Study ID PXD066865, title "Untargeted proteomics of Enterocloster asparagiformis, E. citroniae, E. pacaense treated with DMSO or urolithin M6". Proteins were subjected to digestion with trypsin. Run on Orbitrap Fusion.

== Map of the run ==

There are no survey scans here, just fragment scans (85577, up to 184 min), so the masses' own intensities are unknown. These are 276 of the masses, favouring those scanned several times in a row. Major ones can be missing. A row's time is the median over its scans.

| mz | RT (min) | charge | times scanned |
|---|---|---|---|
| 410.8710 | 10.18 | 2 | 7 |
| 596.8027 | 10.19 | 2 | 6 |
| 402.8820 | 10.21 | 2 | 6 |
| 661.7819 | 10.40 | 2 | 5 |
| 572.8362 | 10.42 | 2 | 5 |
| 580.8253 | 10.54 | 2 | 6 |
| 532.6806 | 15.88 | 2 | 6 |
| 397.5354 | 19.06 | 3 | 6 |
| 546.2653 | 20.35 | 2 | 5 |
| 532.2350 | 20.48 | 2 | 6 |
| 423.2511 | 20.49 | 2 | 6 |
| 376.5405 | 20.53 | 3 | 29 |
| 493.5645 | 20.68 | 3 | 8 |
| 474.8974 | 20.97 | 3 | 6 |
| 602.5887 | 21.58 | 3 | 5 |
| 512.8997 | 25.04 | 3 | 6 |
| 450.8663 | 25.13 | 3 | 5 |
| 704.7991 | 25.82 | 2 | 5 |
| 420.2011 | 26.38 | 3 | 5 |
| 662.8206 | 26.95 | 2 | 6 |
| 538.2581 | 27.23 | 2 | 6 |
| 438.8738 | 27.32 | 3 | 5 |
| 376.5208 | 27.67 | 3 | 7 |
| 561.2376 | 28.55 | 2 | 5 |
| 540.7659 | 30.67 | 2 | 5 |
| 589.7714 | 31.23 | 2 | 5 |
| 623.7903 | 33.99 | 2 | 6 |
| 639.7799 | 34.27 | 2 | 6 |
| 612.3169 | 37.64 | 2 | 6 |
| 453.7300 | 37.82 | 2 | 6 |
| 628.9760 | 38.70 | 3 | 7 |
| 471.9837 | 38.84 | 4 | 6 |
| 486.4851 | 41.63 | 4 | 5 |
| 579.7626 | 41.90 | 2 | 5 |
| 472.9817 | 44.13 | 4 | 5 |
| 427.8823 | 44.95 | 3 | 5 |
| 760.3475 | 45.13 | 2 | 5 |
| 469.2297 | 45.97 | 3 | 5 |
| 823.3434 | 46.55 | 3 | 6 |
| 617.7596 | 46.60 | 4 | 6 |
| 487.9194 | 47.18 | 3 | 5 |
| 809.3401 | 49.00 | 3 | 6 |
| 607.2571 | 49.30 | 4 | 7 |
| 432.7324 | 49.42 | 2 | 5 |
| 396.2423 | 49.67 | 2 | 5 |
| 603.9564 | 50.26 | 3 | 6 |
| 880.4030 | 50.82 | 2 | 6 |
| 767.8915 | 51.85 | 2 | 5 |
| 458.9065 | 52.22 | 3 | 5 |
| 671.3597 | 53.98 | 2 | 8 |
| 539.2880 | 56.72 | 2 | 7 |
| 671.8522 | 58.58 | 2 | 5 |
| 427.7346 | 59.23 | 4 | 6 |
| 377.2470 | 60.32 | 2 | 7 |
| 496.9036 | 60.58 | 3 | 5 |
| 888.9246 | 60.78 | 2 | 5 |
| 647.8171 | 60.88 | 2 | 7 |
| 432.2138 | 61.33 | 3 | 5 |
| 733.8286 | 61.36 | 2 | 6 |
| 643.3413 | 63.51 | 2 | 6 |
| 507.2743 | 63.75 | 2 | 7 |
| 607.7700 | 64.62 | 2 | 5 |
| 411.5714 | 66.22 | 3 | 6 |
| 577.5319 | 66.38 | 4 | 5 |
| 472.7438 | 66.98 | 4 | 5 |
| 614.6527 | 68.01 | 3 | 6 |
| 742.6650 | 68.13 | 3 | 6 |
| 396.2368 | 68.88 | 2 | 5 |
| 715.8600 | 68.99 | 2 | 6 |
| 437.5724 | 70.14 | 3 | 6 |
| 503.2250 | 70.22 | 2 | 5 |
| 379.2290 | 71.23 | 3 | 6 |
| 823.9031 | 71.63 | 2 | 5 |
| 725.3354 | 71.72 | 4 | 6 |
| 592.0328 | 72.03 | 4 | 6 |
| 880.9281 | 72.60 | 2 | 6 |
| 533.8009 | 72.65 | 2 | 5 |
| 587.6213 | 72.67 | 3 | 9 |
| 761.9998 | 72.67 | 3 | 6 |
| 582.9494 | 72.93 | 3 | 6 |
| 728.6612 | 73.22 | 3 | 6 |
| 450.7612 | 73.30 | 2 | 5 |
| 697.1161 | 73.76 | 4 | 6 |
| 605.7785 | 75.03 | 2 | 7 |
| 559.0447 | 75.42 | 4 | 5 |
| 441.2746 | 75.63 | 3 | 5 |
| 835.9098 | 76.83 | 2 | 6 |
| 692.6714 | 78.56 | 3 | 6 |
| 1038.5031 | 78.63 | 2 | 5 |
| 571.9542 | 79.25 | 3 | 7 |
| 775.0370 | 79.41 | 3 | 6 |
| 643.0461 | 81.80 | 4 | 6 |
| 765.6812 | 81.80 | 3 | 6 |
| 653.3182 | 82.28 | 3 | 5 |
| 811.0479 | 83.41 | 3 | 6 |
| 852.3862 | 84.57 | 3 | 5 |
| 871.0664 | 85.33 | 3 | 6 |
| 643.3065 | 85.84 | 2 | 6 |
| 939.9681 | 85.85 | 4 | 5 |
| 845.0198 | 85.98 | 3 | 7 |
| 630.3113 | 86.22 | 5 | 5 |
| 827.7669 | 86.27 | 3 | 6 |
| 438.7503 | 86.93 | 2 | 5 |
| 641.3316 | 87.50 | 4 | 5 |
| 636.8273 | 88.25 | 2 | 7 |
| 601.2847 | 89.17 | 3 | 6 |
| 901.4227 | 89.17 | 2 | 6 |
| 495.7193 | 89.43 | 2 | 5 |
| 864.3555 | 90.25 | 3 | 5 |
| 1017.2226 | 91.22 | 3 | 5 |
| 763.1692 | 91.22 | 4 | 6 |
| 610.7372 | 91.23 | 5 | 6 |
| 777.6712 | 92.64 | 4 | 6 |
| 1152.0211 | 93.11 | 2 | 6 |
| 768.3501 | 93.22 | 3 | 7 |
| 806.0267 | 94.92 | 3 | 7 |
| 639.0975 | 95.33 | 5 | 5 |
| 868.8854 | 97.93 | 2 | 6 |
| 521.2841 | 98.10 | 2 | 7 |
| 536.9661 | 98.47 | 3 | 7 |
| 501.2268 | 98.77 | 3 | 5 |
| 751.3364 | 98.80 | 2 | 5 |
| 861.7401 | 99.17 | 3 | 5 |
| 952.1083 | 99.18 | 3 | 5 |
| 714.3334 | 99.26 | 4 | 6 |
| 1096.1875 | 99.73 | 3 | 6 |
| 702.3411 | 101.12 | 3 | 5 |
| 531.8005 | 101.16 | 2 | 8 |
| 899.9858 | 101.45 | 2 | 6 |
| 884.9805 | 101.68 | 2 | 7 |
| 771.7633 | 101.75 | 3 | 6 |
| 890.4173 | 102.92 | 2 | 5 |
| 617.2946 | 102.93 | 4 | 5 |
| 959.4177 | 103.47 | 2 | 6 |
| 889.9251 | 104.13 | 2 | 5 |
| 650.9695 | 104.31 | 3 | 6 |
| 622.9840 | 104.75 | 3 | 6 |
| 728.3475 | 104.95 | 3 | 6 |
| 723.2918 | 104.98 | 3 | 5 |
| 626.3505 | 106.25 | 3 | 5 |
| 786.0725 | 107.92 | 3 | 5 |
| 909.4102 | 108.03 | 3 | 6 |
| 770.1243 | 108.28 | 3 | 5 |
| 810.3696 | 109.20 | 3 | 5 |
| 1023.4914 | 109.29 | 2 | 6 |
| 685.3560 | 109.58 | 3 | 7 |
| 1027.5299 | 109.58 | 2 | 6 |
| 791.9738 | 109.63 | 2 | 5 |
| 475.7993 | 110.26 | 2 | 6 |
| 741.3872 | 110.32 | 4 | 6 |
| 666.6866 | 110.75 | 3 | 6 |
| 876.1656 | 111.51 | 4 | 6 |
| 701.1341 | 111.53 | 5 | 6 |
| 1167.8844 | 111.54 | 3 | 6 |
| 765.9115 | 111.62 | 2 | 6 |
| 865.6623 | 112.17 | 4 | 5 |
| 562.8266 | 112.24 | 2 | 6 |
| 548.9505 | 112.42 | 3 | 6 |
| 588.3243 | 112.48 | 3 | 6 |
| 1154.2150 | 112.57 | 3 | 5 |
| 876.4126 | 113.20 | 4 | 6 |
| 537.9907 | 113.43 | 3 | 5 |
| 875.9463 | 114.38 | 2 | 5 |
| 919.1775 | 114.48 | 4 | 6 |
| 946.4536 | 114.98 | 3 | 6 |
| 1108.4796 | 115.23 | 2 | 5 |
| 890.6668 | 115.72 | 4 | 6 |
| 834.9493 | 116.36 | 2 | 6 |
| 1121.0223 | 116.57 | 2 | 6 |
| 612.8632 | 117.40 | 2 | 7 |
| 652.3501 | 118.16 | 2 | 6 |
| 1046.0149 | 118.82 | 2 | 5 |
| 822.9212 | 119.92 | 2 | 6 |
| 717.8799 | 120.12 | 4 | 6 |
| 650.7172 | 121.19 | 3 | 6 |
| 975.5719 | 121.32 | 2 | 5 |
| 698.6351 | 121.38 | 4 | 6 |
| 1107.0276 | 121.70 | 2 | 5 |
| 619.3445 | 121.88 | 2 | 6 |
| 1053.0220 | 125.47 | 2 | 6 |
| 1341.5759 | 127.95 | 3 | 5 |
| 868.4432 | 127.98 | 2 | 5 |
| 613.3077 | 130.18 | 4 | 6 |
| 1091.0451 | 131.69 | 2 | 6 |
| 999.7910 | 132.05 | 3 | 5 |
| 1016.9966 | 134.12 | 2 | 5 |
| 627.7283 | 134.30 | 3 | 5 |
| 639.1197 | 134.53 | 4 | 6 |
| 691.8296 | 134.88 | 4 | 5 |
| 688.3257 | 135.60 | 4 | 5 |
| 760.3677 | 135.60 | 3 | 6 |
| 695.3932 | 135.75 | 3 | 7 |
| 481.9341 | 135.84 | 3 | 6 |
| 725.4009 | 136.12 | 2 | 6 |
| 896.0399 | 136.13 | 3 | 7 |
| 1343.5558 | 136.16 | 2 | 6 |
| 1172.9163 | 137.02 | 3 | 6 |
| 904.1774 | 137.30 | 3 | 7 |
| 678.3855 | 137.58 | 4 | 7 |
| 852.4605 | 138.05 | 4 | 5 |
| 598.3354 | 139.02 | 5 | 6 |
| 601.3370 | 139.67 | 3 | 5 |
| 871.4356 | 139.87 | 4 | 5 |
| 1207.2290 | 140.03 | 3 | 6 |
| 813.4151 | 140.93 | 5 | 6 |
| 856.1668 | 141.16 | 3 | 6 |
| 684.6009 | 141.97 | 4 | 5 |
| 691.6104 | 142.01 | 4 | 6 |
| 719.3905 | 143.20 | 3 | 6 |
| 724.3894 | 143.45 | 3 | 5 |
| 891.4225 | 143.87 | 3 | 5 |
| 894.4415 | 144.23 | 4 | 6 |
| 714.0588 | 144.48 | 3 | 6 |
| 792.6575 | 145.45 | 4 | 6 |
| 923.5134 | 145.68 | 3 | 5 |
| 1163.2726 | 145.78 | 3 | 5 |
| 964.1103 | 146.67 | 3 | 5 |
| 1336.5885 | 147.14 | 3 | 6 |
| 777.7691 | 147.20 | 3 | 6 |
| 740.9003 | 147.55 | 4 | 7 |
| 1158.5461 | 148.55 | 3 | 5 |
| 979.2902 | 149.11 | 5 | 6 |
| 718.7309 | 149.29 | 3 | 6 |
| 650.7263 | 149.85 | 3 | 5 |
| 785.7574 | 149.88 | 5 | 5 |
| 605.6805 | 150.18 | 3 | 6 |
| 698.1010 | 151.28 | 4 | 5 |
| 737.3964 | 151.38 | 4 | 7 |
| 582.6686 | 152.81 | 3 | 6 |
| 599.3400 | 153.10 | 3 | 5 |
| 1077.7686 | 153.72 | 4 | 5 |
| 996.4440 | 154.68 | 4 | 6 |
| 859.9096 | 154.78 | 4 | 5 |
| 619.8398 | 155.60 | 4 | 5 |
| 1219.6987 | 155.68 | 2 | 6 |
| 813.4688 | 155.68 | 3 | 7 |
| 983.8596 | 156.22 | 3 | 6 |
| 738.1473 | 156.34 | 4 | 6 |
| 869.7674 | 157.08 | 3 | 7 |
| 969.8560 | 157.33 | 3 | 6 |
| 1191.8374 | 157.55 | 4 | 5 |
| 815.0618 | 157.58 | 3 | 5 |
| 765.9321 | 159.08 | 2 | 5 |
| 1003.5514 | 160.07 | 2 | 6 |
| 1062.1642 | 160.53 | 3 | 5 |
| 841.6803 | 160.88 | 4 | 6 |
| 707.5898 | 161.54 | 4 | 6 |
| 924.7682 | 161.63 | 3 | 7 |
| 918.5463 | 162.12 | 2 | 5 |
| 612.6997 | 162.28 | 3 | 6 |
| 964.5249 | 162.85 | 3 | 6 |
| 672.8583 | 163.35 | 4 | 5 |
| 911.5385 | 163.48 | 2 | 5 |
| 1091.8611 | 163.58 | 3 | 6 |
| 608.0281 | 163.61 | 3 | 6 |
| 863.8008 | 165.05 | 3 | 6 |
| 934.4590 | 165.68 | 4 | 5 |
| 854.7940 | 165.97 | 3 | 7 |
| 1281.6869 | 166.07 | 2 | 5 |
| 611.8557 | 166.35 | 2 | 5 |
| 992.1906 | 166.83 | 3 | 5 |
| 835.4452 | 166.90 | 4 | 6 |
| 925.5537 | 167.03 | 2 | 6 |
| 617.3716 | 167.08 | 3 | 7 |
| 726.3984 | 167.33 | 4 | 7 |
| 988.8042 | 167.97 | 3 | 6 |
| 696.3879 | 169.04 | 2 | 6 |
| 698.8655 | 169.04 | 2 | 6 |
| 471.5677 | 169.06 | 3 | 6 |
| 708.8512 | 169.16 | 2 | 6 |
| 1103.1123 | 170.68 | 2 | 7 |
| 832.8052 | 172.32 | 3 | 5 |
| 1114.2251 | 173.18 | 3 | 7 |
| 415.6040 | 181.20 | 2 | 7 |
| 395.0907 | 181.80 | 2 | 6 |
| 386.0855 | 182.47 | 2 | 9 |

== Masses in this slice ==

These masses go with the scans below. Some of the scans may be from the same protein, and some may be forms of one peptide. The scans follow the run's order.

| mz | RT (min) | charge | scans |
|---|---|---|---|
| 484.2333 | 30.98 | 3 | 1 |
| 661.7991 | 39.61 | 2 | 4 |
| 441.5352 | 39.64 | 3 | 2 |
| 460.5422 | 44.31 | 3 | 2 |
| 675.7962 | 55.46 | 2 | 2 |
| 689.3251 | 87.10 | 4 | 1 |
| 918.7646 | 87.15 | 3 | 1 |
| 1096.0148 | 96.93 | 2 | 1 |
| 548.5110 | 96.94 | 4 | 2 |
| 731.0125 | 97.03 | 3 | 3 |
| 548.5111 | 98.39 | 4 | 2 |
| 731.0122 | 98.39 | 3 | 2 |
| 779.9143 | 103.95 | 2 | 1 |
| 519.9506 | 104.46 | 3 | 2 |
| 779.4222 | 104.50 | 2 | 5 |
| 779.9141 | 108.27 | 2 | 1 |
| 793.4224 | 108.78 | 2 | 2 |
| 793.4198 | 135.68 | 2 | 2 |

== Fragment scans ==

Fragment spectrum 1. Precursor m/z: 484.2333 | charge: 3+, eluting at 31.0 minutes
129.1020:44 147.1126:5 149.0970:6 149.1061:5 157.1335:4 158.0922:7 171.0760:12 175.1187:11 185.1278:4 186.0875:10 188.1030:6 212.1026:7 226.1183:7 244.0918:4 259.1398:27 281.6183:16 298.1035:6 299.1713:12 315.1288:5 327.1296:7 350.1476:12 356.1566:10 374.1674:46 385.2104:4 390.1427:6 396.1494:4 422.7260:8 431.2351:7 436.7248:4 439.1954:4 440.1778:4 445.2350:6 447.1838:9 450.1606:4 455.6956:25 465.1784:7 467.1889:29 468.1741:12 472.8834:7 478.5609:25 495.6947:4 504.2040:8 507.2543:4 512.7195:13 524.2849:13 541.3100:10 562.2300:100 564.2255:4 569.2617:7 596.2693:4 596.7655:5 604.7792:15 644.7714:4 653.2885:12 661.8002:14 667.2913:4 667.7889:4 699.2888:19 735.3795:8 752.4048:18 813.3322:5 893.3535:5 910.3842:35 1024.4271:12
Putative peptide: KNALNPNHPC[+58.0055]ER (0.90)
From: Pyruvate:ferredoxin (Flavodoxin) oxidoreductase (nifJ, A0ABV1D9L2, Enterocloster hominis)
Matched peaks:
175.12	y1
465.18	y3
562.23	y4
281.62	y4++
699.29	y5
350.15	y5++
813.33	y6
910.38	y7
455.70	y7++
1024.43	y8
512.72	y8++
569.26	y9++
604.78	y10++
661.80	y11++
541.31	b5
752.40	b7
445.24	b8++
158.09	y1-NH3
893.35	y7-NH3
447.18	y7-NH3++
504.20	y8-NH3++
596.27	y10-NH3++
653.29	y11-NH3++
226.12	b2-NH3
524.28	b5-NH3
735.38	b7-NH3
436.72	b8-NH3++
478.56	p-NH3+++
157.13	int AL-CO
185.13	int AL
186.09	int NA
212.10	int NP
299.17	int NAL
596.77	y10-NH3++ 13C

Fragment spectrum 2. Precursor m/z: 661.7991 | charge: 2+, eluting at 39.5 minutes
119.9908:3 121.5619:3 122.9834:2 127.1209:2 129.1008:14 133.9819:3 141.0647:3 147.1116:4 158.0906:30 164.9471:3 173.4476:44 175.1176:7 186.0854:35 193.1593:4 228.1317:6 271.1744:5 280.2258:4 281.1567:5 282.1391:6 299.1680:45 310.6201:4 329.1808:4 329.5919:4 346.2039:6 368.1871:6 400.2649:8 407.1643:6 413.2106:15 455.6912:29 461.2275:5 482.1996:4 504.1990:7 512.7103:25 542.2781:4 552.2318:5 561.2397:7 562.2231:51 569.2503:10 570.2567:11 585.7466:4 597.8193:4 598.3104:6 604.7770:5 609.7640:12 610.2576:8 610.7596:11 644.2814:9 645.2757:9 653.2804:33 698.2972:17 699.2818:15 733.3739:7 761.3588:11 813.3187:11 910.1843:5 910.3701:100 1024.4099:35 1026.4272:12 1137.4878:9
Relative to scan 1, this peptide measures about 128.09 Da lighter. Shared peaks include that scan's y5, y6, y7, y7++, y8, y8++, y9++ and y10++. Shifted by that mass: scan 1's b5 to 413.21 (b4 here).
Putative peptide: NALNPNHPC[+58.0055]ER (0.90)
From: Pyruvate:ferredoxin (Flavodoxin) oxidoreductase (nifJ, A0ABV1D9L2, Enterocloster hominis)
Matched peaks:
175.12	y1
562.22	y4
699.28	y5
813.32	y6
407.16	y6++
910.37	y7
455.69	y7++
1024.41	y8
512.71	y8++
1137.49	y9
569.25	y9++
604.78	y10++
186.09	b2
299.17	b3
413.21	b4
761.36	b7
504.20	y8-NH3++
281.16	b3-H2O
282.14	b3-NH3
158.09	a2
271.17	a3
653.28	p-NH3++
228.13	int LN

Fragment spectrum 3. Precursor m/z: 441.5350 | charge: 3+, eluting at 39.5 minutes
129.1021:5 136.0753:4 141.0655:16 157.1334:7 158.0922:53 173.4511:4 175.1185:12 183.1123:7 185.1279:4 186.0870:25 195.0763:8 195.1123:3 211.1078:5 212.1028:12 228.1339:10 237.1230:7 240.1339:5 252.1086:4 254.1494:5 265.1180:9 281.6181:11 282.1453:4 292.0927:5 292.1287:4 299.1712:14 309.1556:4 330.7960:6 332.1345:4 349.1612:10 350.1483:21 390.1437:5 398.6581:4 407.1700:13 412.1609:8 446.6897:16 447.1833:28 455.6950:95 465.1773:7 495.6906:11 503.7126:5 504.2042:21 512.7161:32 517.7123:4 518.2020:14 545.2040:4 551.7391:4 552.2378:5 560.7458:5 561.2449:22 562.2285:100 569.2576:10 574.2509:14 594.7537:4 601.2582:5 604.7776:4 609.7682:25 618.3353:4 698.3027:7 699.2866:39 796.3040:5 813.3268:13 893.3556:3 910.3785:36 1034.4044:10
Same neutral mass as scan 2, at another charge and at about the same time. Recurring here: that scan's y5, y6, y6++, y7, y7++, y8++, y9++ and y10++.
Putative peptide: NALNPNHPC[+58.0055]ER (0.90)
From: Pyruvate:ferredoxin (Flavodoxin) oxidoreductase (nifJ, A0ABV1D9L2, Enterocloster hominis)
Matched peaks:
175.12	y1
465.18	y3
562.23	y4
281.62	y4++
699.29	y5
350.15	y5++
813.33	y6
407.17	y6++
910.38	y7
455.70	y7++
512.72	y8++
569.26	y9++
604.78	y10++
186.09	b2
299.17	b3
545.20	y4-NH3
796.30	y6-NH3
398.66	y6-NH3++
893.36	y7-NH3
446.69	y7-H2O++
447.18	y7-NH3++
503.71	y8-H2O++
504.20	y8-NH3++
560.75	y9-NH3++
282.15	b3-NH3
158.09	a2
157.13	int AL-CO
185.13	int AL
212.10	int NP
228.13	int LN
252.11	int NH
349.16	int PNH

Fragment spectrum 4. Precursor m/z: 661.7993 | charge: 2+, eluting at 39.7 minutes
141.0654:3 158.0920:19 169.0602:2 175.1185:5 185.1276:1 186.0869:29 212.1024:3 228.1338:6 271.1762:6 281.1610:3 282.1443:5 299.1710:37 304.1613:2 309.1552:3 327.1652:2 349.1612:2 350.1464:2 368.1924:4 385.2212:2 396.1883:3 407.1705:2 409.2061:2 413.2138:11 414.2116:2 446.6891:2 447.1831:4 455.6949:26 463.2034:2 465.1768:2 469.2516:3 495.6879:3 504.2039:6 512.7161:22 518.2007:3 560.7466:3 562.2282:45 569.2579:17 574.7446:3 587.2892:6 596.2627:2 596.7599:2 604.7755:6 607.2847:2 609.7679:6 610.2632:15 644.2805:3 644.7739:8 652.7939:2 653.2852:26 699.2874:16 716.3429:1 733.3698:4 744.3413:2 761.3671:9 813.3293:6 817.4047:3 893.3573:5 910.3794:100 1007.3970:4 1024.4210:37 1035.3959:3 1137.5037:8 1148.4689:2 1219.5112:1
Same precursor as scan 2 and at about the same time. Recurring here: that scan's y6++, y7, y7++, y8, y8++, y9, y9++ and y10++.
Putative peptide: NALNPNHPC[+58.0055]ER (0.90)
From: Pyruvate:ferredoxin (Flavodoxin) oxidoreductase (nifJ, A0ABV1D9L2, Enterocloster hominis)
Matched peaks:
175.12	y1
304.16	y2
465.18	y3
562.23	y4
699.29	y5
350.15	y5++
813.33	y6
407.17	y6++
910.38	y7
455.69	y7++
1024.42	y8
512.72	y8++
1137.50	y9
569.26	y9++
604.78	y10++
186.09	b2
299.17	b3
413.21	b4
761.37	b7
1148.47	b10
574.74	b10++
893.36	y7-NH3
446.69	y7-H2O++
447.18	y7-NH3++
1007.40	y8-NH3
504.20	y8-NH3++
560.75	y9-NH3++
596.26	y10-NH3++
169.06	b2-NH3
281.16	b3-H2O
282.14	b3-NH3
396.19	b4-NH3
607.28	b6-NH3
744.34	b7-NH3
158.09	a2
271.18	a3
385.22	a4
733.37	a7
652.79	p-H2O++
653.29	p-NH3++
185.13	int AL
212.10	int NP
228.13	int LN
349.16	int PNH
463.20	int NPNH
596.76	y10-NH3++ 13C

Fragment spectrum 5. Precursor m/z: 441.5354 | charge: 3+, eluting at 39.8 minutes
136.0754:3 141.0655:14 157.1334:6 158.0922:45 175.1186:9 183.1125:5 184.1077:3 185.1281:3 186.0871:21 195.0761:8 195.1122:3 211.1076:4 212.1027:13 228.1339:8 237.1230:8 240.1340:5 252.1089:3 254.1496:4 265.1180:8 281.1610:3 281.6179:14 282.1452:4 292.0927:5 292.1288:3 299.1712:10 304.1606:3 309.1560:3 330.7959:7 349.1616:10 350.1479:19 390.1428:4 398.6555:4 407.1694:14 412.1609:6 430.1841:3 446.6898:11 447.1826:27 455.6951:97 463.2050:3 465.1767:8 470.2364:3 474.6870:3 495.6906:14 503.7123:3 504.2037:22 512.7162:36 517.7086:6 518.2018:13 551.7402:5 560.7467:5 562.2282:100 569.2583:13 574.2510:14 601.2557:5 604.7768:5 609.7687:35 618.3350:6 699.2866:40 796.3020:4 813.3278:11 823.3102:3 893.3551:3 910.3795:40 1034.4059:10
Same neutral mass as scan 4, in a different charge state and at about the same time. The peaks in common include that scan's y5++, y6, y6++, y7, y7++, y8++, y9++ and y10++.
Putative peptide: NALNPNHPC[+58.0055]ER (0.90)
From: Pyruvate:ferredoxin (Flavodoxin) oxidoreductase (nifJ, A0ABV1D9L2, Enterocloster hominis)
Matched peaks:
175.12	y1
304.16	y2
465.18	y3
562.23	y4
281.62	y4++
699.29	y5
350.15	y5++
813.33	y6
407.17	y6++
910.38	y7
455.70	y7++
512.72	y8++
569.26	y9++
604.78	y10++
186.09	b2
299.17	b3
796.30	y6-NH3
398.66	y6-NH3++
893.36	y7-NH3
446.69	y7-H2O++
447.18	y7-NH3++
503.71	y8-H2O++
504.20	y8-NH3++
560.75	y9-NH3++
281.16	b3-H2O
282.15	b3-NH3
158.09	a2
157.13	int AL-CO
184.11	int NP-CO
185.13	int AL
212.10	int NP
228.13	int LN
252.11	int NH
349.16	int PNH
463.21	int NPNH

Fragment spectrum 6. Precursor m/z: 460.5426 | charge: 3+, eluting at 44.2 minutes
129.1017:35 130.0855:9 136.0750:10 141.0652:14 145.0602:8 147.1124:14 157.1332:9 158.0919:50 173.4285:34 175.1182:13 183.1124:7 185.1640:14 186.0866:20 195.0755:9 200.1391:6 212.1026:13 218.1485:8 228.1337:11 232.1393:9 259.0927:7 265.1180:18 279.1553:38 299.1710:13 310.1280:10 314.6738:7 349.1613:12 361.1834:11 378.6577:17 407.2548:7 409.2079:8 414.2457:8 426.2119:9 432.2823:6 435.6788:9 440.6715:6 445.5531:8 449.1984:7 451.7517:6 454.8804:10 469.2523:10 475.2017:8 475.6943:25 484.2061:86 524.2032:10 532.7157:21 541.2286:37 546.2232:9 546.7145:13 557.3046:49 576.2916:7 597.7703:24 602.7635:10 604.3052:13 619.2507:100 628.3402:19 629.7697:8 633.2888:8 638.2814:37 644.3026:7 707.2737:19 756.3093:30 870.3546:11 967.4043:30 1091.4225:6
Compared with scan 5, the neutral mass is about 57.02 Da heavier. The peaks in common include scan 5's b2 and b3. Moved by the same mass, divided by the ion's charge: scan 5's y1 to 232.14 (y2 here), y2 to 361.18 (y3 here), y4 to 619.25 (y5 here), y4++ to 310.13 (y5++ here), y5 to 756.31 (y6 here).
Putative peptide: NALNPNHPC[+58.0055]ERG (0.90)
From: Pyruvate:ferredoxin (Flavodoxin) oxidoreductase (nifJ, A0ABV1D9L2, Enterocloster hominis)
Matched peaks:
232.14	y2
361.18	y3
619.25	y5
310.13	y5++
756.31	y6
378.66	y6++
870.35	y7
435.68	y7++
967.40	y8
484.21	y8++
541.23	y9++
597.77	y10++
633.29	y11++
186.09	b2
299.17	b3
475.20	y8-H2O++
475.69	y8-NH3++
532.72	y9-NH3++
158.09	a2
200.14	int LN-CO
212.10	int NP
228.13	int LN
349.16	int PNH

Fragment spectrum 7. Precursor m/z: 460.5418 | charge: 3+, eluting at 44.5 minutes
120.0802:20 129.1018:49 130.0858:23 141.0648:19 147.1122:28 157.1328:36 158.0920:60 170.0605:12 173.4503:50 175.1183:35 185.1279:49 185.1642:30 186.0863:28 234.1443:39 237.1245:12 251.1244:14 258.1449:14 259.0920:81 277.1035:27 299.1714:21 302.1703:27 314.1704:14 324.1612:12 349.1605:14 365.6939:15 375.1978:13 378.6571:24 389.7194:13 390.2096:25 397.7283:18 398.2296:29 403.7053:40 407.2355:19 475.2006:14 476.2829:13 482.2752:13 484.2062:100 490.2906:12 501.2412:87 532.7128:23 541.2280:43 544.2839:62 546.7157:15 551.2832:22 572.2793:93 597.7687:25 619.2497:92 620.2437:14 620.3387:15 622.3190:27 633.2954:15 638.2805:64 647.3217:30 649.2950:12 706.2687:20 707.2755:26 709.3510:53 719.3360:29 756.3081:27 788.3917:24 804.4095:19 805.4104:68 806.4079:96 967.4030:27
The same precursor as scan 6 and at about the same time. Recurring here: that scan's b3, y5, y6, y6++, y8, y8++, y9++ and y10++.
Putative peptide: NALNPNHPC[+58.0055]ERG (0.90)
From: Pyruvate:ferredoxin (Flavodoxin) oxidoreductase (nifJ, A0ABV1D9L2, Enterocloster hominis)
Matched peaks:
619.25	y5
756.31	y6
378.66	y6++
967.40	y8
484.21	y8++
541.23	y9++
597.77	y10++
186.09	b2
299.17	b3
475.20	y8-H2O++
532.71	y9-NH3++
158.09	a2
349.16	int PNH

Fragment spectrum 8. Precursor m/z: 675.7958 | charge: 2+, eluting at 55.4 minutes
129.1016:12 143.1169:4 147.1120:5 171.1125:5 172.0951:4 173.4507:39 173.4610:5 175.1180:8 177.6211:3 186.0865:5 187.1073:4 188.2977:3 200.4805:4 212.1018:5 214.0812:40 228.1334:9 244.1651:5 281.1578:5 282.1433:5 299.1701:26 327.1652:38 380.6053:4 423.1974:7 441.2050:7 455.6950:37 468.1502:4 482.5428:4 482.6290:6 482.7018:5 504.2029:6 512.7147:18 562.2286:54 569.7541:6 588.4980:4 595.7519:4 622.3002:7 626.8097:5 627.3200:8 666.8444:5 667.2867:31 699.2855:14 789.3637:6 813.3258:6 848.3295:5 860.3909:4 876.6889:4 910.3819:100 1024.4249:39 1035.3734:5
Putative peptide: [+27.9949]-NALNPNHPC[+58.0055]ER (0.35)
From: Pyruvate:ferredoxin (Flavodoxin) oxidoreductase (nifJ, A0ABV1D9L2, Enterocloster hominis), if the peptide is right
Matched peaks:
175.12	y1
562.23	y4
699.29	y5
813.33	y6
910.38	y7
455.70	y7++
1024.42	y8
512.71	y8++
214.08	b2
327.17	b3
441.21	b4
789.36	b7
504.20	y8-NH3++
423.20	b4-H2O
186.09	a2
299.17	a3
667.29	p-NH3++
212.10	int NP
228.13	int LN

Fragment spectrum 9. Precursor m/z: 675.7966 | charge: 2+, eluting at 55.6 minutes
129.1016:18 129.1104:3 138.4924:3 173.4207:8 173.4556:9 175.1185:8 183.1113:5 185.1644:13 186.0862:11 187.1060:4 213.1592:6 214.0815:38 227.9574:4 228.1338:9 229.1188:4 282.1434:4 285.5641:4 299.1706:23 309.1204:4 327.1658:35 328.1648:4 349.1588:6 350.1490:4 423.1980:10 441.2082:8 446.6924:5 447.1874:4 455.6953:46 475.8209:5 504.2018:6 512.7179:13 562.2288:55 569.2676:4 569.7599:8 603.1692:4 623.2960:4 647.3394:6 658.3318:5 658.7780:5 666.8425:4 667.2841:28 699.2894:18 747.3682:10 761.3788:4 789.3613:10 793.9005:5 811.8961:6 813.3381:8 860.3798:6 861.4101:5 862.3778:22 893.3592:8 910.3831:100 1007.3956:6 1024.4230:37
Putative peptide: [+27.9949]-NALNPNHPC[+58.0055]ER (0.40)
From: Pyruvate:ferredoxin (Flavodoxin) oxidoreductase (nifJ, A0ABV1D9L2, Enterocloster hominis), if the peptide is right
Matched peaks:
175.12	y1
562.23	y4
699.29	y5
350.15	y5++
813.34	y6
910.38	y7
455.70	y7++
1024.42	y8
512.72	y8++
569.27	y9++
214.08	b2
327.17	b3
441.21	b4
789.36	b7
893.36	y7-NH3
446.69	y7-H2O++
447.19	y7-NH3++
1007.40	y8-NH3
504.20	y8-NH3++
423.20	b4-H2O
186.09	a2
299.17	a3
667.28	p-NH3++
228.13	int LN
349.16	int PNH

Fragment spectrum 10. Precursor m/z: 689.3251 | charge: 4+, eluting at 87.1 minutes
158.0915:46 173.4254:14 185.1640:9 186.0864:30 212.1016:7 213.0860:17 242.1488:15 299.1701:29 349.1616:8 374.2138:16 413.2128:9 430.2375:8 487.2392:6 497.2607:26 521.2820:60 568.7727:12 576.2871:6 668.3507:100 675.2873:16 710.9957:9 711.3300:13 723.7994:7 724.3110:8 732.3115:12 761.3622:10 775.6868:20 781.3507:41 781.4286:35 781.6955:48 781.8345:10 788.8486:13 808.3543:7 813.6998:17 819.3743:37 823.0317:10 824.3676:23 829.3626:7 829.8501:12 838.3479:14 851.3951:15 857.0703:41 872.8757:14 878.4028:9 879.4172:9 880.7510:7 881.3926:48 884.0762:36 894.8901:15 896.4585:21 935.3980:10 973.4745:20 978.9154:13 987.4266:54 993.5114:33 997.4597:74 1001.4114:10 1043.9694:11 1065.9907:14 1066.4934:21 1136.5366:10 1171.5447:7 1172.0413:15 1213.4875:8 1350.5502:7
Against scan 6, this peptide measures about 1374.67 Da heavier. Recurring here: scan 6's b2 and b3. Shifted by that mass, divided by the ion's charge: scan 6's y5++ to 997.46 (y17++ here), y6++ to 1065.99 (y18++ here), y8++ to 1171.54 (y20++ here).
Putative peptide: NALNPNHPC[+58.0055]ERGSAQNPDIFFQAR (0.90)
From: Pyruvate:ferredoxin (Flavodoxin) oxidoreductase (nifJ, A0ABV1D9L2, Enterocloster hominis)
Matched peaks:
374.21	y3
521.28	y4
668.35	y5
781.43	y6
896.46	y7
993.51	y8
497.26	y8++
997.46	y17++
1065.99	y18++
711.00	y18+++
1171.54	y20++
819.37	y21+++
857.07	y22+++
880.75	y23+++
186.09	b2
299.17	b3
413.21	b4
761.36	b7
824.37	b15++
881.39	b16++
987.43	b18++
1043.97	b19++
872.88	b16-NH3++
978.92	b18-NH3++
158.09	a2
212.10	int NP
213.09	int PD
349.16	int PNH
711.33	y18+++ 13C
1066.49	y18++ 13C
1172.04	y20++ 13C

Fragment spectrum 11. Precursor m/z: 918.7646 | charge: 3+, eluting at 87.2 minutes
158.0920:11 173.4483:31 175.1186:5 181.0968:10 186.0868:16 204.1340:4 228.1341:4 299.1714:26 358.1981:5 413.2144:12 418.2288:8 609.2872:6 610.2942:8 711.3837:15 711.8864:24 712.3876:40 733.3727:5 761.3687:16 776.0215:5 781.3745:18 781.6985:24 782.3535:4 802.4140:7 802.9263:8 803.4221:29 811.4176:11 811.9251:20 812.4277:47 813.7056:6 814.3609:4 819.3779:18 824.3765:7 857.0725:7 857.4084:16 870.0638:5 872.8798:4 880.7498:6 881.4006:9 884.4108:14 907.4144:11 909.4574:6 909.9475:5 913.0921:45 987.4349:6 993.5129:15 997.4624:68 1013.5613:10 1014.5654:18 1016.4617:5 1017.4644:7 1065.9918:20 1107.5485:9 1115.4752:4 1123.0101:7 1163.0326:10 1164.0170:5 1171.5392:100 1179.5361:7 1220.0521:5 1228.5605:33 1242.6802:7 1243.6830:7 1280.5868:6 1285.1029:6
Same neutral mass as scan 10, in a different charge state and at about the same time. Shared peaks include scan 10's b18++, y8, y17++, y18++, y20++, y21+++, y22+++ and y23+++.
Putative peptide: NALNPNHPC[+58.0055]ERGSAQNPDIFFQAR (0.90)
From: Pyruvate:ferredoxin (Flavodoxin) oxidoreductase (nifJ, A0ABV1D9L2, Enterocloster hominis)
Matched peaks:
175.12	y1
993.51	y8
1107.55	y9
997.46	y17++
1065.99	y18++
1123.01	y19++
1171.54	y20++
1228.56	y21++
819.38	y21+++
1285.10	y22++
857.07	y22+++
880.75	y23+++
186.09	b2
299.17	b3
413.21	b4
761.37	b7
987.43	b18++
1163.03	y20-NH3++
1220.05	y21-NH3++
872.88	b16-NH3++
158.09	a2
733.37	a7
913.09	p-NH3+++
228.13	int LN
857.41	y22+++ 13C

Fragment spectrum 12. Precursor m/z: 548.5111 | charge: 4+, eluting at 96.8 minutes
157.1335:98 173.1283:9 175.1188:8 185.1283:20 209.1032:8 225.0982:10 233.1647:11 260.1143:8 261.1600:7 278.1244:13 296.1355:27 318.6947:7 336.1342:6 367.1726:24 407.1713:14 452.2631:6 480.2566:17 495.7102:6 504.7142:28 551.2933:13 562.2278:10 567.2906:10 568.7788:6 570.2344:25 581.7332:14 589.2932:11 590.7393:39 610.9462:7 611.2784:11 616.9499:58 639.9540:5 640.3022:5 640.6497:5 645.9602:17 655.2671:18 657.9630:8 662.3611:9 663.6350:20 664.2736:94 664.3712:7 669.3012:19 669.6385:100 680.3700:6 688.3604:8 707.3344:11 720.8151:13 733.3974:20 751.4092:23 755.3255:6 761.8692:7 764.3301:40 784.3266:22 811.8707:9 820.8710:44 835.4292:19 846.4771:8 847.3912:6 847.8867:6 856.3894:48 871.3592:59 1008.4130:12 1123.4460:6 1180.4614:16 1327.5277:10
Putative peptide: AIASHALSIFGDHSDVYAC[+58.0055]R (0.45); ALASHALSIFGDHSDVYAC[+58.0055]R (0.45)
From: Pyruvate:ferredoxin (Flavodoxin) oxidoreductase (nifJ, A0ABV1D9L2, Enterocloster hominis)
Matched peaks (top candidate):
175.12	y1
336.13	y2
407.17	y3
570.23	y4
669.30	y5
784.33	y6
871.36	y7
1008.41	y8
504.71	y8++
1123.45	y9
562.23	y9++
1180.46	y10
590.74	y10++
1327.53	y11
664.27	y11++
720.82	y12++
764.33	y13++
820.87	y14++
856.39	y15++
616.95	y16+++
645.96	y17+++
669.64	y18+++
707.33	y19+++
185.13	b2
480.26	b5
551.29	b6
664.37	b7
751.41	b8
761.87	b15++
495.71	y8-H2O++
581.73	y10-H2O++
655.27	y11-H2O++
755.33	y13-H2O++
811.87	y14-H2O++
847.39	y15-H2O++
733.40	b8-H2O
846.48	b9-H2O
157.13	a2
452.26	a5
209.10	int HA
225.10	int SH
233.16	int IF-CO
261.16	int IF
278.12	int ASH-H2O
296.14	int ASH
367.17	int ASHA
847.89	y15-H2O++ 13C

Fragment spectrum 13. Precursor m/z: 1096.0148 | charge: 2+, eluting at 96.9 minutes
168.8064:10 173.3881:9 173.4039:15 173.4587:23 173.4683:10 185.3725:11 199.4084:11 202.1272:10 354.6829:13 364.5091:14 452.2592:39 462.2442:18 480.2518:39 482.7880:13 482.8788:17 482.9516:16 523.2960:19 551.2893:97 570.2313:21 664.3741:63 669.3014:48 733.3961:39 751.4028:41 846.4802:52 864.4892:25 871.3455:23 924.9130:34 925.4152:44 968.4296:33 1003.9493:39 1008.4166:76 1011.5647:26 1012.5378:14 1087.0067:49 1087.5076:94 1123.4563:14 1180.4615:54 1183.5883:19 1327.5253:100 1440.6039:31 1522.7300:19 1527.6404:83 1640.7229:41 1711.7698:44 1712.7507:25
Putative peptide: AIASHALSIFGDHSDVYAC[+58.0055]R (0.45); ALASHALSIFGDHSDVYAC[+58.0055]R (0.45)
From: Pyruvate:ferredoxin (Flavodoxin) oxidoreductase (nifJ, A0ABV1D9L2, Enterocloster hominis)
Matched peaks (top candidate):
570.23	y4
669.30	y5
871.35	y7
1008.42	y8
1123.46	y9
1180.46	y10
1327.53	y11
1440.60	y12
1527.64	y13
1640.72	y14
1711.77	y15
924.91	y16++
968.43	y17++
1003.95	y18++
480.25	b5
551.29	b6
664.37	b7
751.40	b8
864.49	b9
1011.56	b10
1183.59	b12
1522.73	b15
462.24	b5-H2O
733.40	b8-H2O
846.48	b9-H2O
452.26	a5
523.30	a6
1087.01	p-H2O++
1087.51	p-NH3++
925.42	y16++ 13C

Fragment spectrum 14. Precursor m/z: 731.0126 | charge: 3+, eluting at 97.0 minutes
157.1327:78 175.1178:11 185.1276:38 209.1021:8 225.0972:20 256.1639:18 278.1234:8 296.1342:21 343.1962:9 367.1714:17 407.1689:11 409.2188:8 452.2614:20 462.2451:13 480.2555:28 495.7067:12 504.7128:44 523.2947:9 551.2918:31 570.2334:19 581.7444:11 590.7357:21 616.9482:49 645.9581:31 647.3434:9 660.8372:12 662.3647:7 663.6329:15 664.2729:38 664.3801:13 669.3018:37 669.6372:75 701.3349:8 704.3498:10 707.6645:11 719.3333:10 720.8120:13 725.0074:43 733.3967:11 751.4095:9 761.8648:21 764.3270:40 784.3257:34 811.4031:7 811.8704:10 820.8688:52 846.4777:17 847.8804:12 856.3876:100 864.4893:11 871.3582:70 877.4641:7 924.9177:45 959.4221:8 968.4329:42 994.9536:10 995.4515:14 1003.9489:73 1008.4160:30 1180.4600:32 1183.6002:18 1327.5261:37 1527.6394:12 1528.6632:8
Putative peptide: AIASHALSIFGDHSDVYAC[+58.0055]R (0.45); ALASHALSIFGDHSDVYAC[+58.0055]R (0.45)
From: Pyruvate:ferredoxin (Flavodoxin) oxidoreductase (nifJ, A0ABV1D9L2, Enterocloster hominis)
Matched peaks (top candidate):
175.12	y1
407.17	y3
570.23	y4
669.30	y5
784.33	y6
871.36	y7
1008.42	y8
504.71	y8++
1180.46	y10
590.74	y10++
1327.53	y11
664.27	y11++
720.81	y12++
1527.64	y13
764.33	y13++
820.87	y14++
856.39	y15++
924.92	y16++
968.43	y17++
645.96	y17+++
1003.95	y18++
669.64	y18+++
185.13	b2
256.16	b3
343.20	b4
480.26	b5
551.29	b6
664.38	b7
751.41	b8
864.49	b9
1183.60	b12
660.84	b13++
704.35	b14++
761.86	b15++
811.40	b16++
495.71	y8-H2O++
811.87	y14-H2O++
847.88	y15-NH3++
959.42	y17-H2O++
994.95	y18-H2O++
462.25	b5-H2O
733.40	b8-H2O
846.48	b9-H2O
157.13	a2
452.26	a5
523.29	a6
725.01	p-H2O+++
209.10	int HA
225.10	int SH
278.12	int ASH-H2O
296.13	int ASH
367.17	int ASHA
409.22	int IASH
995.45	y18-H2O++ 13C

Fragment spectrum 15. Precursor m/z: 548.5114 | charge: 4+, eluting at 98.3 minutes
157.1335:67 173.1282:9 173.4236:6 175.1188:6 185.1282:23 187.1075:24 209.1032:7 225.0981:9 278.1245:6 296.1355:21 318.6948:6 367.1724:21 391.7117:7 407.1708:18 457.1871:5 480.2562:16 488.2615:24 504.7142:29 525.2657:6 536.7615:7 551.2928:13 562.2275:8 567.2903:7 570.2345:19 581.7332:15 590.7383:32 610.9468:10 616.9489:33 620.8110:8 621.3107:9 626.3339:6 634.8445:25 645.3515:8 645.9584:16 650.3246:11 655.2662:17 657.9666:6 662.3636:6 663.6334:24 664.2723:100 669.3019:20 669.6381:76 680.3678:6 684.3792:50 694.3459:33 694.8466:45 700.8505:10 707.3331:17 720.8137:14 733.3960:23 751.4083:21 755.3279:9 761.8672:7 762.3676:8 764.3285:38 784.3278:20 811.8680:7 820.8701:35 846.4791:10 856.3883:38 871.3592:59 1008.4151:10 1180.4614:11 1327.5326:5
Putative peptide: AIASHALSIFGDHSDVYAC[+58.0055]R (0.45); ALASHALSIFGDHSDVYAC[+58.0055]R (0.45)
From: Pyruvate:ferredoxin (Flavodoxin) oxidoreductase (nifJ, A0ABV1D9L2, Enterocloster hominis)
Matched peaks (top candidate):
175.12	y1
407.17	y3
570.23	y4
669.30	y5
784.33	y6
871.36	y7
1008.42	y8
504.71	y8++
562.23	y9++
1180.46	y10
590.74	y10++
1327.53	y11
664.27	y11++
720.81	y12++
764.33	y13++
820.87	y14++
856.39	y15++
616.95	y16+++
645.96	y17+++
669.64	y18+++
707.33	y19+++
185.13	b2
480.26	b5
551.29	b6
751.41	b8
761.87	b15++
581.73	y10-H2O++
655.27	y11-H2O++
755.33	y13-H2O++
811.87	y14-H2O++
733.40	b8-H2O
846.48	b9-H2O
157.13	a2
209.10	int HA
225.10	int SH
278.12	int ASH-H2O
296.14	int ASH
367.17	int ASHA
762.37	b15++ 13C

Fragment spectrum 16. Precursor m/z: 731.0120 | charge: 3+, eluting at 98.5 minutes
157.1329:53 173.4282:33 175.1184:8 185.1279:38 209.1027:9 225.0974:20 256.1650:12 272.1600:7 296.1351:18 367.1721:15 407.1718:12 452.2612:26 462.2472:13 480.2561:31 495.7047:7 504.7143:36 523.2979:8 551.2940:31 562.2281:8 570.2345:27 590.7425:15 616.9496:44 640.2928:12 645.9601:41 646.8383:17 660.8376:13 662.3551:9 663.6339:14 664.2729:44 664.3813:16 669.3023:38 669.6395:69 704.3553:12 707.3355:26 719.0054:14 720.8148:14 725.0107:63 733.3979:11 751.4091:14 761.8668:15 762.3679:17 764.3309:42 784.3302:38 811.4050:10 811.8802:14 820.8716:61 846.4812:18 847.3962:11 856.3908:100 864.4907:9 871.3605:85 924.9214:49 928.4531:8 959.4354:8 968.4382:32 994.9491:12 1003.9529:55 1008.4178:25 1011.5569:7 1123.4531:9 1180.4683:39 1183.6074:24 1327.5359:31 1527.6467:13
Putative peptide: AIASHALSIFGDHSDVYAC[+58.0055]R (0.45); ALASHALSIFGDHSDVYAC[+58.0055]R (0.45)
From: Pyruvate:ferredoxin (Flavodoxin) oxidoreductase (nifJ, A0ABV1D9L2, Enterocloster hominis)
Matched peaks (top candidate):
175.12	y1
407.17	y3
570.23	y4
669.30	y5
784.33	y6
871.36	y7
1008.42	y8
504.71	y8++
1123.45	y9
562.23	y9++
1180.47	y10
590.74	y10++
1327.54	y11
664.27	y11++
720.81	y12++
1527.65	y13
764.33	y13++
820.87	y14++
856.39	y15++
924.92	y16++
968.44	y17++
645.96	y17+++
1003.95	y18++
669.64	y18+++
707.34	y19+++
185.13	b2
256.17	b3
480.26	b5
551.29	b6
664.38	b7
751.41	b8
864.49	b9
1011.56	b10
1183.61	b12
660.84	b13++
704.36	b14++
761.87	b15++
811.41	b16++
928.45	b18++
495.70	y8-H2O++
959.44	y17-H2O++
994.95	y18-H2O++
462.25	b5-H2O
733.40	b8-H2O
846.48	b9-H2O
157.13	a2
452.26	a5
523.30	a6
725.01	p-H2O+++
209.10	int HA
225.10	int SH
272.16	int IAS
296.14	int ASH
367.17	int ASHA
762.37	b15++ 13C

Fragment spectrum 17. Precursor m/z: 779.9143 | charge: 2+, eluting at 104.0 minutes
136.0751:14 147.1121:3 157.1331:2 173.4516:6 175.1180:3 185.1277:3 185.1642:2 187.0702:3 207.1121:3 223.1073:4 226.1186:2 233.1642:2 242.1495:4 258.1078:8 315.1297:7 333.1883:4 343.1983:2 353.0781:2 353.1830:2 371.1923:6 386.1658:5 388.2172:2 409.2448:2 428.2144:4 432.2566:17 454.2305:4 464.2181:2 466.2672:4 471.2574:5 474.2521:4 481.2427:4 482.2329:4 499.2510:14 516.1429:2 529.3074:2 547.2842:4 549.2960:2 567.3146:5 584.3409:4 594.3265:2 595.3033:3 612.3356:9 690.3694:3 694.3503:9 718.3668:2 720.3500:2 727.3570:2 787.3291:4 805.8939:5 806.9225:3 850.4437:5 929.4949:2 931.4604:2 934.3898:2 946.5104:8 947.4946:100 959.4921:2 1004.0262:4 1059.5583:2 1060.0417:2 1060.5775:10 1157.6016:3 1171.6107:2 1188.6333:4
Putative peptide: IAGEQLPGVFN(deam)VSAR (0.99)
From: Pyruvate:ferredoxin (Flavodoxin) oxidoreductase (nifJ, A0ABV1D9L2, Enterocloster hominis)
Matched peaks:
175.12	y1
333.19	y3
432.26	y4
547.28	y5
694.35	y6
850.44	y8
947.49	y9
474.25	y9++
1060.58	y10
1188.63	y11
185.13	b2
242.15	b3
371.19	b4
499.25	b5
612.34	b6
1171.61	y11-NH3
353.18	b4-H2O
481.24	b5-H2O
594.33	b6-H2O
595.30	b6-NH3
157.13	a2
343.20	a4
471.26	a5
584.34	a6
187.07	int GE
258.11	int EQ
315.13	int GEQ
386.17	int AGEQ
428.21	int GEQL

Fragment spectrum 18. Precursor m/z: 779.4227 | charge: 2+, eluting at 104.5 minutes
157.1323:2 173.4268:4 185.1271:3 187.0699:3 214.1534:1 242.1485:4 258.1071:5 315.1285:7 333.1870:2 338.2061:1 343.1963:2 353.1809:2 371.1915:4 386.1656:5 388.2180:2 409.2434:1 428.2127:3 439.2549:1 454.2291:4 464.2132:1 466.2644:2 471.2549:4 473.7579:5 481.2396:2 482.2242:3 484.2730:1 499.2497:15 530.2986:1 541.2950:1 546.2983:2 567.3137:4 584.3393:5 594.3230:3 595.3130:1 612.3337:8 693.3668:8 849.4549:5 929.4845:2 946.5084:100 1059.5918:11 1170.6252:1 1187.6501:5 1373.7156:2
Against scan 17, this peptide measures about 0.98 Da lighter. Recurring here: scan 17's b2, b3, b4, b5, b6 and y3. Moved by the same mass, divided by the ion's charge: that scan's y5 to 546.30, y6 to 693.37, y8 to 849.45, y9 to 946.51, y9++ to 473.76.
Putative peptide: IAGEQLPGVFNVSAR (0.99)
From: Pyruvate:ferredoxin (Flavodoxin) oxidoreductase (nifJ, A0ABV1D9L2, Enterocloster hominis)
Matched peaks:
333.19	y3
546.30	y5
693.37	y6
849.45	y8
946.51	y9
473.76	y9++
1059.59	y10
530.30	y10++
1187.65	y11
594.32	y11++
1373.72	y13
185.13	b2
242.15	b3
371.19	b4
499.25	b5
612.33	b6
929.48	y9-NH3
1170.63	y11-NH3
353.18	b4-H2O
481.24	b5-H2O
482.22	b5-NH3
595.31	b6-NH3
157.13	a2
214.15	a3
343.20	a4
471.25	a5
584.34	a6
187.07	int GE
258.11	int EQ
315.13	int GEQ
386.17	int AGEQ
428.21	int GEQL

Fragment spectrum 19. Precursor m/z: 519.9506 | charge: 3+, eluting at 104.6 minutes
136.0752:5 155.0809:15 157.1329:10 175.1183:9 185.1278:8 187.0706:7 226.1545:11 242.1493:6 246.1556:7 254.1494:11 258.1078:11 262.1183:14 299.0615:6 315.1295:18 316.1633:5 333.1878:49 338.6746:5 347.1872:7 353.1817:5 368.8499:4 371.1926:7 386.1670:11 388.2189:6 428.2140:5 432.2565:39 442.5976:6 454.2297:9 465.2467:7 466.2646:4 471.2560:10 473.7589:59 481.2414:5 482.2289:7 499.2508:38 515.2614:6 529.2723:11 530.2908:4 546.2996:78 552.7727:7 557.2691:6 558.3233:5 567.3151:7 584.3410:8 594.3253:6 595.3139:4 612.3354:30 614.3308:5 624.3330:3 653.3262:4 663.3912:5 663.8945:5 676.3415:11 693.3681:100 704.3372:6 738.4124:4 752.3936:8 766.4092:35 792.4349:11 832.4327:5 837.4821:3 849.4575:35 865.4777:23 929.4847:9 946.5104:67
The same neutral mass as scan 18, at another charge and at about the same time. Recurring here: scan 18's b6, y3, y5, y6, y8, y9, y9++ and y11++.
Putative peptide: IAGEQLPGVFNVSAR (0.99)
From: Pyruvate:ferredoxin (Flavodoxin) oxidoreductase (nifJ, A0ABV1D9L2, Enterocloster hominis)
Matched peaks:
175.12	y1
246.16	y2
333.19	y3
432.26	y4
546.30	y5
693.37	y6
347.19	y6++
792.43	y7
849.46	y8
946.51	y9
473.76	y9++
594.33	y11++
185.13	b2
242.15	b3
371.19	b4
499.25	b5
612.34	b6
766.41	b8
865.48	b9
316.16	y3-NH3
529.27	y5-NH3
676.34	y6-NH3
338.67	y6-NH3++
832.43	y8-NH3
929.48	y9-NH3
465.25	y9-NH3++
353.18	b4-H2O
481.24	b5-H2O
482.23	b5-NH3
595.31	b6-NH3
157.13	a2
471.26	a5
584.34	a6
738.41	a8
837.48	a9
155.08	int PG
187.07	int GE
254.15	int PGV
258.11	int EQ
262.12	int FN
315.13	int GEQ
386.17	int AGEQ
428.21	int GEQL
515.26	int PGVFN
614.33	int PGVFNV

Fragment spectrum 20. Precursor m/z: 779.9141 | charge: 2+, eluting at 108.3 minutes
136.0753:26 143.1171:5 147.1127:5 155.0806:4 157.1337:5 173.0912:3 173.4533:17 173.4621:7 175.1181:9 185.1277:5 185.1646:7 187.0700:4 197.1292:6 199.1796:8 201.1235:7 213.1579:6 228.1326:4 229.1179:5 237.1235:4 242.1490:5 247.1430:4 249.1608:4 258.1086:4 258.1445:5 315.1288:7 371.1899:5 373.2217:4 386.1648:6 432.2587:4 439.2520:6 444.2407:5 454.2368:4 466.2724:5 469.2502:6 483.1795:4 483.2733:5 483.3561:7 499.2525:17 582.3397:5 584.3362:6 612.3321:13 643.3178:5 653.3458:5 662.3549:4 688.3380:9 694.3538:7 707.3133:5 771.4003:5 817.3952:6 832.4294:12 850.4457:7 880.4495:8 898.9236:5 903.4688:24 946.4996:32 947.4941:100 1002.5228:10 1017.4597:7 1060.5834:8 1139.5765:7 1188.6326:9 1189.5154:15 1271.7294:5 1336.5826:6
The same precursor as scan 17, but 4 min later. Shared peaks include that scan's b6, y1, y4, y6, y8, y9, y10 and y11.
Putative peptide: IAGEQLPGVFN(deam)VSAR (0.95)
From: Pyruvate:ferredoxin (Flavodoxin) oxidoreductase (nifJ, A0ABV1D9L2, Enterocloster hominis)
Matched peaks:
175.12	y1
432.26	y4
694.35	y6
850.45	y8
947.49	y9
1060.58	y10
1188.63	y11
185.13	b2
242.15	b3
371.19	b4
499.25	b5
612.33	b6
832.43	y8-H2O
157.13	a2
584.34	a6
771.40	p-NH3++
258.11	int AGE
258.14	int VSA
315.13	int GEQ
386.16	int AGEQ

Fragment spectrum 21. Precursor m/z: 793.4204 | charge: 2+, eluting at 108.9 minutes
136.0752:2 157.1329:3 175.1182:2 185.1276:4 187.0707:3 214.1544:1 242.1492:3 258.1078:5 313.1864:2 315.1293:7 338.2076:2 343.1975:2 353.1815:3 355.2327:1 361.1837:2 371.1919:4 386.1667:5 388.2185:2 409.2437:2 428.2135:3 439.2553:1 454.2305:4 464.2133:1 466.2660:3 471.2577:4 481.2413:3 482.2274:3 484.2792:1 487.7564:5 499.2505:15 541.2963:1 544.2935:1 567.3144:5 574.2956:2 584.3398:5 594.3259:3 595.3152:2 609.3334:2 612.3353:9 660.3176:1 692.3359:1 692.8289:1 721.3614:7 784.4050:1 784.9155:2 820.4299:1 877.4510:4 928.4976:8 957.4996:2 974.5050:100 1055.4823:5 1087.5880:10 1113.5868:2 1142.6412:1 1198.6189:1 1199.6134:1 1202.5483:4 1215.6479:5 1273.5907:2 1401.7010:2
Compared with scan 18, the neutral mass is about 28.00 Da heavier. Recurring here: scan 18's b2, b3, b4, b5 and b6. Moved by the same mass: scan 18's y3 to 361.18, y5 to 574.30, y6 to 721.36, y8 to 877.45, y9 to 974.51.
Putative peptide: IAGEQLPGVFNVS(fo)AR (0.85)
From: Pyruvate:ferredoxin (Flavodoxin) oxidoreductase (nifJ, A0ABV1D9L2, Enterocloster hominis)
Matched peaks:
175.12	y1
361.18	y3
574.30	y5
721.36	y6
820.43	y7
877.45	y8
974.51	y9
487.76	y9++
1087.59	y10
544.29	y10++
1215.65	y11
1401.70	y13
185.13	b2
242.15	b3
371.19	b4
499.25	b5
612.34	b6
1198.62	y11-NH3
353.18	b4-H2O
481.24	b5-H2O
482.23	b5-NH3
594.33	b6-H2O
157.13	a2
214.15	a3
343.20	a4
471.26	a5
584.34	a6
187.07	int GE
258.11	int EQ
315.13	int GEQ
386.17	int AGEQ
428.21	int GEQL
1199.61	y11-NH3 13C

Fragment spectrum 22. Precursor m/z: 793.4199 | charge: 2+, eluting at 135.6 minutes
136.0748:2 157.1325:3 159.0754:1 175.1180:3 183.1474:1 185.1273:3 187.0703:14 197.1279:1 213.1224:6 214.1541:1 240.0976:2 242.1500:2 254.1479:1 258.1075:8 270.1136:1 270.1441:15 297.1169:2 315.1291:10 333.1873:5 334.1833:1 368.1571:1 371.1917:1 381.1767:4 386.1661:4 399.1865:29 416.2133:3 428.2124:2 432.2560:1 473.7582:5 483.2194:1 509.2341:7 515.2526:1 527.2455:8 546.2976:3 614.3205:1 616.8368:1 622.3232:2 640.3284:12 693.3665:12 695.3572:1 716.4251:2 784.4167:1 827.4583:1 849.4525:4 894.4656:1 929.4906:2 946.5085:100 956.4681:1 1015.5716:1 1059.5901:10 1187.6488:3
Compared with scan 18, the neutral mass is about 27.99 Da heavier. The peaks in common include that scan's y3, y5, y6, y8, y9, y9++, y10 and y11. Shifted by that mass: scan 18's b2 to 213.12, b3 to 270.14, b4 to 399.19, b5 to 527.25, b6 to 640.33.
Putative peptide: (fo)-IAGEQLPGVFNVSAR (0.85)
From: Pyruvate:ferredoxin (Flavodoxin) oxidoreductase (nifJ, A0ABV1D9L2, Enterocloster hominis)
Matched peaks:
175.12	y1
333.19	y3
432.26	y4
546.30	y5
693.37	y6
849.45	y8
946.51	y9
473.76	y9++
1059.59	y10
1187.65	y11
213.12	b2
270.14	b3
399.19	b4
527.25	b5
640.33	b6
381.18	b4-H2O
509.23	b5-H2O
622.32	b6-H2O
185.13	a2
242.15	a3
371.19	a4
784.42	p-H2O++
159.08	int SA
187.07	int GE
240.10	int EQ-H2O
254.15	int PGV
258.11	int EQ
297.12	int GEQ-H2O
315.13	int GEQ
386.17	int AGEQ
428.21	int GEQL

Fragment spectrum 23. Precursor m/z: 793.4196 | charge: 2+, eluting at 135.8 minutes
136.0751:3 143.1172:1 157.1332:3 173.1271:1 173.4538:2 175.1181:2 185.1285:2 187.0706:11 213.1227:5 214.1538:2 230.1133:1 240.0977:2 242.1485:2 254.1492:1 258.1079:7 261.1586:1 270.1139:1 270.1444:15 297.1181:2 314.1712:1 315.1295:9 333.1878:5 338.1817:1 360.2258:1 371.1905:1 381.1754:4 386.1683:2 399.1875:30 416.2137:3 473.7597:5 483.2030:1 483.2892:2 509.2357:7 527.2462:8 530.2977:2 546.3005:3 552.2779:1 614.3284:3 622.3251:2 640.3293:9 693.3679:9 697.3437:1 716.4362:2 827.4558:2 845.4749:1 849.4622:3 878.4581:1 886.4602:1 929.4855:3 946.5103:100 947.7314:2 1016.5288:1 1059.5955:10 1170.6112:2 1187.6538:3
Same precursor as scan 22 and at about the same time. Recurring here: scan 22's y3, y5, y6, y8, y9, y9++, y10 and y11.
Putative peptide: (fo)-IAGEQLPGVFNVSAR (0.85)
From: Pyruvate:ferredoxin (Flavodoxin) oxidoreductase (nifJ, A0ABV1D9L2, Enterocloster hominis)
Matched peaks:
175.12	y1
333.19	y3
546.30	y5
693.37	y6
849.46	y8
946.51	y9
473.76	y9++
1059.60	y10
530.30	y10++
1187.65	y11
213.12	b2
270.14	b3
399.19	b4
527.25	b5
640.33	b6
929.49	y9-NH3
381.18	b4-H2O
509.24	b5-H2O
622.33	b6-H2O
185.13	a2
242.15	a3
371.19	a4
187.07	int GE
230.11	int EQ-CO
240.10	int EQ-H2O
254.15	int PGV
258.11	int EQ
297.12	int GEQ-H2O
315.13	int GEQ
386.17	int AGEQ
614.33	int PGVFNV

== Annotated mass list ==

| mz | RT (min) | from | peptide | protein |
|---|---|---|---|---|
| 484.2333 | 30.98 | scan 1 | KNALNPNHPC[+58.0055]ER | nifJ |
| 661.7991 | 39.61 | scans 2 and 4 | NALNPNHPC[+58.0055]ER | nifJ |
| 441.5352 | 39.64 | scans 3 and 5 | NALNPNHPC[+58.0055]ER | nifJ |
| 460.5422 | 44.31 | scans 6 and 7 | NALNPNHPC[+58.0055]ERG | nifJ |
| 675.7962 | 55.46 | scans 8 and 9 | [+27.9949]-NALNPNHPC[+58.0055]ER (only a guess) | nifJ, if the peptide is right |
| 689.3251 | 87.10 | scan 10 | NALNPNHPC[+58.0055]ERGSAQNPDIFFQAR | nifJ |
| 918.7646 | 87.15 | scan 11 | NALNPNHPC[+58.0055]ERGSAQNPDIFFQAR | nifJ |
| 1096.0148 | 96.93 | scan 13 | AIASHALSIFGDHSDVYAC[+58.0055]R (I or L uncertain) | nifJ |
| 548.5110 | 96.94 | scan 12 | AIASHALSIFGDHSDVYAC[+58.0055]R (I or L uncertain) | nifJ |
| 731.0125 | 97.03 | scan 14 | AIASHALSIFGDHSDVYAC[+58.0055]R (I or L uncertain) | nifJ |
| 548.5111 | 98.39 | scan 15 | AIASHALSIFGDHSDVYAC[+58.0055]R (I or L uncertain) | nifJ |
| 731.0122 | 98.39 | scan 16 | AIASHALSIFGDHSDVYAC[+58.0055]R (I or L uncertain) | nifJ |
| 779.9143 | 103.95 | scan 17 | IAGEQLPGVFN(deam)VSAR | nifJ |
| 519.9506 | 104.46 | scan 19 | IAGEQLPGVFNVSAR | nifJ |
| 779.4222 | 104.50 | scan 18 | IAGEQLPGVFNVSAR | nifJ |
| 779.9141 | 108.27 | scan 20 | IAGEQLPGVFN(deam)VSAR | nifJ |
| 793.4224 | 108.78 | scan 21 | IAGEQLPGVFNVS(fo)AR | nifJ |
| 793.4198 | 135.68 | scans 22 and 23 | (fo)-IAGEQLPGVFNVSAR | nifJ |

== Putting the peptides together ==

- Scans 1, 2, 3, 4, 5, 6, 7, 10, 11, 12, 13, 14, 15, 16, 17, 18, 19, 20, 21, 22 and 23: 6 peptides of Pyruvate:ferredoxin (Flavodoxin) oxidoreductase (nifJ, A0ABV1D9L2, Enterocloster hominis). These scans cover residues 100-134 and 205-229 of its 936 residues. Scans 8 and 9 may belong here too.